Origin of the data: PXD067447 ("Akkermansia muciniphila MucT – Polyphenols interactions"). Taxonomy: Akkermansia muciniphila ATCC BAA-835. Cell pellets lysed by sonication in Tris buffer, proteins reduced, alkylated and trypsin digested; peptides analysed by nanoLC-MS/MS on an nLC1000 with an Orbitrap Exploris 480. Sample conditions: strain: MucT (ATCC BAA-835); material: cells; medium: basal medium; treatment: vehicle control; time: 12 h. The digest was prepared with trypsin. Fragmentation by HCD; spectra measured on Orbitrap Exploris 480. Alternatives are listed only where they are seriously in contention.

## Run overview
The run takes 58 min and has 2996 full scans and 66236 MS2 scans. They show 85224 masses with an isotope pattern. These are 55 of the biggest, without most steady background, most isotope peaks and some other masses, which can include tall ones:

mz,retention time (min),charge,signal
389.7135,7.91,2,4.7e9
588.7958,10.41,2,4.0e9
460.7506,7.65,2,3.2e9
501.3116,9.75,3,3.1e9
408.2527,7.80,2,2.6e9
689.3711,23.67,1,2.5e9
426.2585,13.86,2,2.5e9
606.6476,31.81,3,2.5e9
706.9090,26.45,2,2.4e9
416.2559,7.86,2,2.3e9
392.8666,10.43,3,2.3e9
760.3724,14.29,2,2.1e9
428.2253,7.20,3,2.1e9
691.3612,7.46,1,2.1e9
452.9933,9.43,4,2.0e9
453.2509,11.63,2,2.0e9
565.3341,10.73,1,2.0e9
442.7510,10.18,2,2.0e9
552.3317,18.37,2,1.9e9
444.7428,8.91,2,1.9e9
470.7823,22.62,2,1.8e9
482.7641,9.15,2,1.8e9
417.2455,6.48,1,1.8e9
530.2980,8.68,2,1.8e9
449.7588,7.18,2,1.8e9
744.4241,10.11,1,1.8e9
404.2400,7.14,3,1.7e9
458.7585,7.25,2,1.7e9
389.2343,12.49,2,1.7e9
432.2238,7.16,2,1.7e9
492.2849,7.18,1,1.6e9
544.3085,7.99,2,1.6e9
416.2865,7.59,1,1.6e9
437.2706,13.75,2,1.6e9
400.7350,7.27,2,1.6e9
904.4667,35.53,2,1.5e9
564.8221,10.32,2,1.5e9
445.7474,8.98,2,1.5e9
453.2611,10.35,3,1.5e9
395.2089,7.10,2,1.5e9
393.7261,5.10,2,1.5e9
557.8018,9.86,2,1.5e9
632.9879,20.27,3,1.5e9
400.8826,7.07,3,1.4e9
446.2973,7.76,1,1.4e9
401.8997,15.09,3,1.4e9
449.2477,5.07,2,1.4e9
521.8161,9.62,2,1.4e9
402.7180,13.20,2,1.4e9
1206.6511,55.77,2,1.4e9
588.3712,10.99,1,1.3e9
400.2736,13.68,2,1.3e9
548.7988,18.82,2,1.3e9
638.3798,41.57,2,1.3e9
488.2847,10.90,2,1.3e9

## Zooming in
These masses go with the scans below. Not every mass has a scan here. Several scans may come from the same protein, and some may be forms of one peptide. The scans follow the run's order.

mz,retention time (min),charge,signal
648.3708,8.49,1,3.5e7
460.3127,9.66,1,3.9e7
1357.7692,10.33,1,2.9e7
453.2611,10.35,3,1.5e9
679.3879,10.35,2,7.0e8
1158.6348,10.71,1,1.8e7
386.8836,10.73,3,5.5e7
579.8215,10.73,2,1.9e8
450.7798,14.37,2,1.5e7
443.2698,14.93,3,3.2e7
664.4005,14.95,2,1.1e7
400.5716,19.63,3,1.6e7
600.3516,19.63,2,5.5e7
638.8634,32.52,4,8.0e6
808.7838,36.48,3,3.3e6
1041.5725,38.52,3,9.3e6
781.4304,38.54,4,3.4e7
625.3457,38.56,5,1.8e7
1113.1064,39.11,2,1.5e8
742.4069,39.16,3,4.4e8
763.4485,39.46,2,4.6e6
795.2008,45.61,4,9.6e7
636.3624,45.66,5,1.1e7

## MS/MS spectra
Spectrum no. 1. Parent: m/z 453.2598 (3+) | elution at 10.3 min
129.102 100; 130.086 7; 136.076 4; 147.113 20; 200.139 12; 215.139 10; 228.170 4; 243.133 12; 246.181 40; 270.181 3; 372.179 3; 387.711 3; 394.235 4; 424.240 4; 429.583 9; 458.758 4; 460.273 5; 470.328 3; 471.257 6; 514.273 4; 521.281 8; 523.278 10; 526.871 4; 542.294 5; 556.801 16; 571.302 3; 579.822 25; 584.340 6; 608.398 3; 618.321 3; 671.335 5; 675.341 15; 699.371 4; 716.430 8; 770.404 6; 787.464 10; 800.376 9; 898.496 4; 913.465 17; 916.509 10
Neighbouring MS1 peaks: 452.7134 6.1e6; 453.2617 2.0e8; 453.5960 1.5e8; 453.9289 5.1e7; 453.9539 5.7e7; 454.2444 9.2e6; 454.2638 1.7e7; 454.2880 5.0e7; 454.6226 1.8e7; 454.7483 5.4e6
Fragment assignments:
- y1-H2O, 129.102
- y1-NH3, 130.086
- y1, 147.113
- b2, 200.139
- internal LE-CO, 215.139
- y2-H2O, 228.170
- internal LE, 243.133
- y2, 246.181
- internal LEE, 372.179
- y8 2+, 394.235
- y12 3+, 429.583
- y9 2+, 458.758
- y4, 460.273
- y10-H2O 2+, 514.273
- y10 2+, 523.278
- b11 2+, 556.801
- b5, 571.302
- y11 2+, 579.822
- b7, 699.371
- y7, 716.430
- b8, 770.404
- y8, 787.464
- b9, 898.496
- y9, 916.509
What it could be:
  AKLEEAGAKVDVK, probability 99%
Protein: Large ribosomal subunit protein bL12 (rplL, B2UQY3)

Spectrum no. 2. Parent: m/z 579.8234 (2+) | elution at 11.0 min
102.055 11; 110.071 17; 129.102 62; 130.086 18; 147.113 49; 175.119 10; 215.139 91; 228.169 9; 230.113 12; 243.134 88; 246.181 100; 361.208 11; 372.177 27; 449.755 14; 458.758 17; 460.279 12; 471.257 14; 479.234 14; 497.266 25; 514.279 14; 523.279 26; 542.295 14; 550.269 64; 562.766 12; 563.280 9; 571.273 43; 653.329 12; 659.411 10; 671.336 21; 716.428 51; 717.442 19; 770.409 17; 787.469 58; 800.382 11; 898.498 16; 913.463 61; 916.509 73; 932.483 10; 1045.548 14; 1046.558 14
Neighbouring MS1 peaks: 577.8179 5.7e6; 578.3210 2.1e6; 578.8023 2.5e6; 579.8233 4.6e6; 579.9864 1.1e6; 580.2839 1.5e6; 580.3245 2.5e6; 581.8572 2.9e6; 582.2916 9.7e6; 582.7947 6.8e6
Compared with scan 1, the neutral mass is about 199.13 Da lighter. The peaks in common include that scan's y1, y2, y4, y7, y8, y9, y9 2+ and y10 2+. Moved by the same mass: that scan's b5 to 372.177 (b3 here), b8 to 571.273 (b6 here).
Fragment assignments:
- Imm-E, 102.055
- y1-H2O, 129.102
- y1-NH3, 130.086
- y1, 147.113
- a2, 215.139
- y2-H2O, 228.169
- b2, 243.134
- y2, 246.181
- y3, 361.208
- b3, 372.177
- y9-H2O 2+, 449.755
- y9 2+, 458.758
- y4, 460.279
- y10-H2O 2+, 514.279
- y10 2+, 523.279
- b6, 571.273
- y6, 659.411
- y7, 716.428
- y8, 787.469
- y9-H2O, 898.498
- b9, 913.463
- y9, 916.509
- y10, 1045.548
- y10 13C, 1046.558
What it could be:
  LEEAGAKVDVK, probability 99%
Protein: Large ribosomal subunit protein bL12 (rplL, B2UQY3)

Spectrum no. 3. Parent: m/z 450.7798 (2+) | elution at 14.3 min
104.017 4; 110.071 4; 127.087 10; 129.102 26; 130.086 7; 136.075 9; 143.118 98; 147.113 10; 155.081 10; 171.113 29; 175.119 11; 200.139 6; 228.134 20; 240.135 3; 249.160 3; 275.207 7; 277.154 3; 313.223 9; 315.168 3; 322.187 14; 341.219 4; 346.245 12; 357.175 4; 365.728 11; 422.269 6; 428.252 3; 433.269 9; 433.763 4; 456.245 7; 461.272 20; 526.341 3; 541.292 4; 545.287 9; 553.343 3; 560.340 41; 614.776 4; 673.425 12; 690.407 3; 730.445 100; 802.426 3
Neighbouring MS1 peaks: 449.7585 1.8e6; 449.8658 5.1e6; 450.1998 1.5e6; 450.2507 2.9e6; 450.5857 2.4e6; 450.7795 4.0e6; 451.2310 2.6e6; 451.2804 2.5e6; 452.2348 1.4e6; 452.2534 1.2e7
Fragment assignments:
- y1-H2O, 129.102
- y1-NH3, 130.086
- a2, 143.118
- y1, 147.113
- b2, 171.113
- a3, 200.139
- b3, 228.134
- y2, 275.207
- a4, 313.223
- internal DAK, 315.168
- b4, 341.219
- y3, 346.245
- y7 2+, 365.728
- y8 2+, 422.269
- y4, 461.272
- y5, 560.340
- y6, 673.425
- y7, 730.445
What it could be:
  GLGLVDAKK, probability 99%
Protein: Large ribosomal subunit protein bL12 (rplL, B2UQY3)

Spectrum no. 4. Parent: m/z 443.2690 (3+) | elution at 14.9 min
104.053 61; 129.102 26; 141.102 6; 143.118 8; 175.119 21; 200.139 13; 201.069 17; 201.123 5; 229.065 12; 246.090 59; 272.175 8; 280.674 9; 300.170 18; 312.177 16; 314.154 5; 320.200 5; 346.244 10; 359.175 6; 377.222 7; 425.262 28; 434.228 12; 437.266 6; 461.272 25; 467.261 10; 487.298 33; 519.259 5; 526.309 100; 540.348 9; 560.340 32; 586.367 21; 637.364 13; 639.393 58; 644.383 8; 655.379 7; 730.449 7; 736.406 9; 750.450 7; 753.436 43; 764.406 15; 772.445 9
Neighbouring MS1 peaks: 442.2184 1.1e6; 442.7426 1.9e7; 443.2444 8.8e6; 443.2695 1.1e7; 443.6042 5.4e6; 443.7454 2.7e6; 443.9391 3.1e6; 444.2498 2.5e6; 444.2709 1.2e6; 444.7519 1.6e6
Compared with scan 3, this peptide measures about 427.24 Da heavier. Shared peaks include that scan's y3, y4, y5 and y7. Shifted by that mass: that scan's b3 to 655.379 (b7 here).
Fragment assignments:
- y1-H2O, 129.102
- a2, 201.123
- y5 2+, 280.674
- y3, 346.244
- b9-H2O 2+, 425.262
- parent-H2O 3+, 437.266
- y4, 461.272
- b5-H2O, 467.261
- y5, 560.340
- b7-H2O, 637.364
- b7, 655.379
- y7, 730.449
- b8-H2O, 750.450
What it could be:
  EVKAGLGLVDAKK, probability 90%
Protein: Large ribosomal subunit protein bL12 (rplL, B2UQY3)
Probable second peptide in the scan: MNITIHR [z=2] - y1 175.119, b2 246.090, y2 312.177, b3 359.175, y4 526.309, y5 639.393, y6 753.436

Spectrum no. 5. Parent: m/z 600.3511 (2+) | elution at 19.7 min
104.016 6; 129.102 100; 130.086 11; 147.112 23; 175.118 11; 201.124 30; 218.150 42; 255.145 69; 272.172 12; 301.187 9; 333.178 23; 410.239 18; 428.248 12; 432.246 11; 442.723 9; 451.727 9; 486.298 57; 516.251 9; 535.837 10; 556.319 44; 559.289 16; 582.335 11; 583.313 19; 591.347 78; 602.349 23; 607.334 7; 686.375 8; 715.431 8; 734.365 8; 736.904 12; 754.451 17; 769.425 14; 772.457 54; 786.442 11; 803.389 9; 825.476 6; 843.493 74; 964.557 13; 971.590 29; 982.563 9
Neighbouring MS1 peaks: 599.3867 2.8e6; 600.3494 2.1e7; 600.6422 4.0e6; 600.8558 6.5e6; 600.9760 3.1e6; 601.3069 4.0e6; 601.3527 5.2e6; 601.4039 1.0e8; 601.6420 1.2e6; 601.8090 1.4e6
Relative to scan 4, the neutral mass is about 128.10 Da lighter. Shifted by that mass: scan 4's y3 to 218.150 (y2 here), y4 to 333.178 (y3 here), y5 to 432.246 (y4 here), y7 to 602.349 (y6 here).
Fragment assignments:
- y1-H2O, 129.102
- y1-NH3, 130.086
- y1, 147.112
- a2, 201.124
- y2, 218.150
- y3, 333.178
- b4-H2O, 410.239
- b4, 428.248
- y4, 432.246
- y10 2+, 486.298
- y11 2+, 535.837
- parent-H2O 2+, 591.347
- y6, 602.349
- y7, 715.431
- y8-H2O, 754.451
- y8, 772.457
- y9-H2O, 825.476
- y9, 843.493
- b10-H2O, 964.557
- y10, 971.590
- b10, 982.563
What it could be:
  EVKAGLGLVDAK, probability 90%
Protein: Large ribosomal subunit protein bL12 (rplL, B2UQY3)

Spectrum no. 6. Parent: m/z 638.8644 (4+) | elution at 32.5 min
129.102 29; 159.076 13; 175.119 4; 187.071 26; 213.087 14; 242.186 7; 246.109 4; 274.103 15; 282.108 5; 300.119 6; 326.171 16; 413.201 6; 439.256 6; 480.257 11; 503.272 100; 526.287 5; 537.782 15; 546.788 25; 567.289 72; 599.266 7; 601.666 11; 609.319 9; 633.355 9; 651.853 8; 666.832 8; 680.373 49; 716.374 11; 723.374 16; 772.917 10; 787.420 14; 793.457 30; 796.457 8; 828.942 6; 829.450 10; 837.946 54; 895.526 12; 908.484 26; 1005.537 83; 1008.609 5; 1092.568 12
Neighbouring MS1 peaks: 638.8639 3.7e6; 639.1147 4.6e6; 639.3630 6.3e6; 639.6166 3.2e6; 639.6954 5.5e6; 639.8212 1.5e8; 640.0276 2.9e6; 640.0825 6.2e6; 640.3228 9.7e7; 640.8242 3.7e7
Fragment assignments:
- y1-H2O, 129.102
- b2, 242.186
- b9-H2O 2+, 439.256
- y13 2+, 651.853
- y14 2+, 716.374
- y15 2+, 772.917
- b8, 796.457
- b9, 895.526
- b10, 1008.609
What it could be:
  KLVEGTPAVILEAVSKDEANAAKAK, probability 90%
Protein: Large ribosomal subunit protein bL12 (rplL, B2UQY3)
Probable second peptide in the scan: DASPDLISSAFR [z=2] - y1 175.119, b2 187.071, b3 274.103, y4 480.257, y5 567.289, b6 599.266, y6 680.373, y7 793.457, y8 908.484, y9 1005.537, y10 1092.568

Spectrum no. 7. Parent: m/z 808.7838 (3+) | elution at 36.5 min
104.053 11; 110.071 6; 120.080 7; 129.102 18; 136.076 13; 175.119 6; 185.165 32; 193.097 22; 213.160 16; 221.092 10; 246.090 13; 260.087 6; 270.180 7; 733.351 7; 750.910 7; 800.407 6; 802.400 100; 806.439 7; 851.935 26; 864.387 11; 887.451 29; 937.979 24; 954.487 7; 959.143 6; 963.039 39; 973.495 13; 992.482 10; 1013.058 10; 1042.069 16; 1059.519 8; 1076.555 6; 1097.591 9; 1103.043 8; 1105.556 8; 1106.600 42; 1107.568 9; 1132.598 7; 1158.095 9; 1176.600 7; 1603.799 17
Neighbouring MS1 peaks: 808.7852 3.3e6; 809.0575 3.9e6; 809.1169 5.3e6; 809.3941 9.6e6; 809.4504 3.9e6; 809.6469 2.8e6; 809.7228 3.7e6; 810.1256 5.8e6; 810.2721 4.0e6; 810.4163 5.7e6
Fragment assignments:
- y1-H2O, 129.102
- a2, 185.165
- b2, 213.160
- y19 2+, 963.039
- y21 2+, 1042.069
- y22-H2O 2+, 1097.591
- y22 2+, 1106.600
- y11, 1132.598
What it could be:
  LVEGTPAVILEAVSKDEANAAKAK, probability 60%
Protein: Large ribosomal subunit protein bL12 (rplL, B2UQY3), if the peptide is right
Probable second peptide in the scan: GYSGDATAVPAMQALKMATEEGAR [z=3] - y1 175.119, b2 221.092, y7 733.351, y8 864.387, y9 992.482, y11 1176.600, y15 1603.799

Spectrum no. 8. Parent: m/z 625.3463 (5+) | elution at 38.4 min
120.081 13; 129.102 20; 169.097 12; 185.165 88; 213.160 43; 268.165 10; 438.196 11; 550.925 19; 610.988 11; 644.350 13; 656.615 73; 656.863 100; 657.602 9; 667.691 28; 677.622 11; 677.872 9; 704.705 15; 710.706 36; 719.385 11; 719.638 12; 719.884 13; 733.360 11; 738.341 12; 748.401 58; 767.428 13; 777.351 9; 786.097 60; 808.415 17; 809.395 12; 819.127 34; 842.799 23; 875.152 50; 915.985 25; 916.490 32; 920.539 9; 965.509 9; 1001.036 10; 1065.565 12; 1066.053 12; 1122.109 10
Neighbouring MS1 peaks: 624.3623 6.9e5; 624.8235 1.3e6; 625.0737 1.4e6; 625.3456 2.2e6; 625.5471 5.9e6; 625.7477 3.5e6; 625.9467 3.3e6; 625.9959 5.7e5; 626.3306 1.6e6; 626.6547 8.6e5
Fragment assignments:
- y1-H2O, 129.102
- internal PA, 169.097
- a2, 185.165
- b2, 213.160
- internal PAV, 268.165
- y18 3+, 610.988
- y20 3+, 667.691
- y14-NH3 2+, 677.872
- y21 3+, 710.706
- y22 3+, 748.401
- b8, 767.428
- y23 3+, 786.097
- y16 2+, 808.415
- y24 3+, 819.127
- y25 3+, 842.799
- y26 3+, 875.152
- y18 2+, 915.985
- y18 2+ 13C, 916.490
- y19 2+, 965.509
- y20 2+, 1001.036
- y21 2+, 1065.565
- y22 2+, 1122.109
What it could be:
  LVEGTPAVILEAVSKDEANAAKAKLEEAGAK, probability 90%
Protein: Large ribosomal subunit protein bL12 (rplL, B2UQY3)

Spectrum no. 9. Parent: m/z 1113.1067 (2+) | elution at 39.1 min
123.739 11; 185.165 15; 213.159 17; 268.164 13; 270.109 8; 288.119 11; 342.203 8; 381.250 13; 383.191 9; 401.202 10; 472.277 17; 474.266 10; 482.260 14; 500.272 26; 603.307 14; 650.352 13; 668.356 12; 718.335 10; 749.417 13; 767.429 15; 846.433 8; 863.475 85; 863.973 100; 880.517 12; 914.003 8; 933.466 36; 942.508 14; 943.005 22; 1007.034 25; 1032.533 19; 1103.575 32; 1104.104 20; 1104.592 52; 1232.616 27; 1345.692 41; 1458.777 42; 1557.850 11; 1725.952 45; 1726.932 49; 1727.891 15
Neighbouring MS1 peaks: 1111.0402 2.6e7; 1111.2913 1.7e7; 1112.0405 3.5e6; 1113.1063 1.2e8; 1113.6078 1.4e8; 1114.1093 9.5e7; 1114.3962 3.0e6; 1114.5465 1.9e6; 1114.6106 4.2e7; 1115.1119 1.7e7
Fragment assignments:
- a2, 185.165
- b2, 213.159
- internal PAV, 268.164
- internal EGT-H2O, 270.109
- internal EGT, 288.119
- b3, 342.203
- internal PAVI, 381.250
- a5, 472.277
- y5, 474.266
- b5-H2O, 482.260
- b5, 500.272
- y6, 603.307
- b7-H2O, 650.352
- b7, 668.356
- y7, 718.335
- b8-H2O, 749.417
- b8, 767.429
- y8, 846.433
- y17 2+, 863.475
- y17 2+ 13C, 863.973
- b9, 880.517
- y18 2+, 914.003
- y9, 933.466
- y19 2+, 942.508
- y19 2+ 13C, 943.005
- y20 2+, 1007.034
- y10, 1032.533
- y11, 1103.575
- parent-H2O 2+, 1104.104
- parent-NH3 2+, 1104.592
- y12, 1232.616
- y13, 1345.692
- y14, 1458.777
- y15, 1557.850
- y17, 1725.952
What it could be:
  LVEGTPAVILEAVSKDEANAAK, probability 99%
Protein: Large ribosomal subunit protein bL12 (rplL, B2UQY3)

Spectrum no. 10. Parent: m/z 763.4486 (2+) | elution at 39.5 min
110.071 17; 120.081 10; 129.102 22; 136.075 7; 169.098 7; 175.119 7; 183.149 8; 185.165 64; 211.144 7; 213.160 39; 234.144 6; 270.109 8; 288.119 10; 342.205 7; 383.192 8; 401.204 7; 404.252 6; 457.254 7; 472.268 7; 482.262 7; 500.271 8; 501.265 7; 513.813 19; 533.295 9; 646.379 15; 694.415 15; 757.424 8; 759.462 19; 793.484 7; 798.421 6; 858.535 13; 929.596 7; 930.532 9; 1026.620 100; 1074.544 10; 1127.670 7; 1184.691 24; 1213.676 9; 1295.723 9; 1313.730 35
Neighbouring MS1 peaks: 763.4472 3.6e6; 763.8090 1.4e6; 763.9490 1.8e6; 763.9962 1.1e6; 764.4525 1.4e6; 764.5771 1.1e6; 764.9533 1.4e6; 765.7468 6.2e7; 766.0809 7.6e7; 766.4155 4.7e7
Relative to scan 9, this peptide measures about 699.32 Da lighter. Shared peaks include that scan's b2, b3 and b5. Moved by the same mass: scan 9's y9 to 234.144 (y2 here), y11 to 404.252 (y4 here), y12 to 533.295 (y5 here), y13 to 646.379 (y6 here), y14 to 759.462 (y7 here).
Fragment assignments:
- y1-H2O, 129.102
- internal PA, 169.098
- a2, 185.165
- b2, 213.160
- y2, 234.144
- internal EGT-H2O, 270.109
- internal EGT, 288.119
- b3, 342.205
- y4, 404.252
- b5-H2O, 482.262
- b5, 500.271
- y10 2+, 513.813
- y5, 533.295
- y6, 646.379
- y7, 759.462
- y8, 858.535
- y10, 1026.620
- y11, 1127.670
- y12, 1184.691
- y13-H2O, 1295.723
- y13, 1313.730
What it could be:
  LVEGTPAVILEAVSK, probability 99%
Protein: Large ribosomal subunit protein bL12 (rplL, B2UQY3)

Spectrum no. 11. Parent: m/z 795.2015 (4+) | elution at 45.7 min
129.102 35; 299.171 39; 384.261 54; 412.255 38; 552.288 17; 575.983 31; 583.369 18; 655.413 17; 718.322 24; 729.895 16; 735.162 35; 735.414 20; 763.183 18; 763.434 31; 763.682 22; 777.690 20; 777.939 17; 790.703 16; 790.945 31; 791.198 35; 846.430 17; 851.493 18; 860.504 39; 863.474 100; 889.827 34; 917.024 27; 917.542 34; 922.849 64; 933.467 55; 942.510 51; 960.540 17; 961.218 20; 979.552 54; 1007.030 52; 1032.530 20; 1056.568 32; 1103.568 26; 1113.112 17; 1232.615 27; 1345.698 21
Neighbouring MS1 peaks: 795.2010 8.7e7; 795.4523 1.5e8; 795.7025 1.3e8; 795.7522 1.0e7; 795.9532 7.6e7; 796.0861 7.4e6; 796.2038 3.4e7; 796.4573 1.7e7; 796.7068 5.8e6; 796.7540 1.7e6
Compared with scan 9, this peptide measures about 952.58 Da heavier. The peaks in common include that scan's y9, y10, y11, y12, y13, y17 2+, y19 2+ and y20 2+.
Fragment assignments:
- y1-H2O, 129.102
- b4, 299.171
- a5, 384.261
- b5, 412.255
- y11 2+, 552.288
- y17 3+, 575.983
- b12 2+, 583.369
- y14 2+, 729.895
- y30 4+, 763.183
- y30 4+ 13C, 763.434
- y30 4+ 13C2, 763.682
- parent-H2O 4+, 790.703
- parent-NH3 4+, 790.945
- parent-NH3 4+ 13C, 791.198
- y8, 846.430
- y25 3+, 851.493
- b18 2+, 860.504
- y17 2+, 863.474
- y26 3+, 889.827
- y27 3+, 922.849
- y9, 933.467
- y19 2+, 942.510
- y28 3+, 960.540
- y29 3+, 979.552
- y20 2+, 1007.030
- y10, 1032.530
- y21 2+, 1056.568
- y11, 1103.568
- y22 2+, 1113.112
- y12, 1232.615
- y13, 1345.698
What it could be:
  AGLGLVDAKKLVEGTPAVILEAVSKDEANAAK, probability 99%
Protein: Large ribosomal subunit protein bL12 (rplL, B2UQY3)

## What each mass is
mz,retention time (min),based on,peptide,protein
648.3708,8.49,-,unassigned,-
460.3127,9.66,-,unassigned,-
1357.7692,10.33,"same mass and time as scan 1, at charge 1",AKLEEAGAKVDVK,rplL
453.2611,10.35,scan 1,AKLEEAGAKVDVK,rplL
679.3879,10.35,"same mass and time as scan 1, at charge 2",AKLEEAGAKVDVK,rplL
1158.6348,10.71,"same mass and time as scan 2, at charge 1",LEEAGAKVDVK,rplL
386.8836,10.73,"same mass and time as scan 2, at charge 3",LEEAGAKVDVK,rplL
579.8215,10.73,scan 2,LEEAGAKVDVK,rplL
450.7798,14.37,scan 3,GLGLVDAKK,rplL
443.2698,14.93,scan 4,EVKAGLGLVDAKK,rplL
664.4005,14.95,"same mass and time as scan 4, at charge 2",EVKAGLGLVDAKK,rplL
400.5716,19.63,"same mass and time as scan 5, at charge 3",EVKAGLGLVDAK,rplL
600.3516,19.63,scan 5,EVKAGLGLVDAK,rplL
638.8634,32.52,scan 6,KLVEGTPAVILEAVSKDEANAAKAK,rplL
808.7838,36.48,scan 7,LVEGTPAVILEAVSKDEANAAKAK (uncertain),"rplL, if the peptide is right"
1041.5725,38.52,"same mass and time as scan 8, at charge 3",LVEGTPAVILEAVSKDEANAAKAKLEEAGAK,rplL
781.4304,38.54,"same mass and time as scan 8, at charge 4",LVEGTPAVILEAVSKDEANAAKAKLEEAGAK,rplL
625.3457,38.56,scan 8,LVEGTPAVILEAVSKDEANAAKAKLEEAGAK,rplL
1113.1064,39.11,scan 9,LVEGTPAVILEAVSKDEANAAK,rplL
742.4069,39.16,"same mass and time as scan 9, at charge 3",LVEGTPAVILEAVSKDEANAAK,rplL
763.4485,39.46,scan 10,LVEGTPAVILEAVSK,rplL
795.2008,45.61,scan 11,AGLGLVDAKKLVEGTPAVILEAVSKDEANAAK,rplL
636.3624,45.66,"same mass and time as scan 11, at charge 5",AGLGLVDAKKLVEGTPAVILEAVSKDEANAAK,rplL

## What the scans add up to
- Scans 1, 2, 3, 4, 5, 6, 8, 9, 10 and 11: 10 peptides of Large ribosomal subunit protein bL12 (rplL, B2UQY3). These scans cover residues 77-124 of its 124 residues. Scan 7 may belong here too.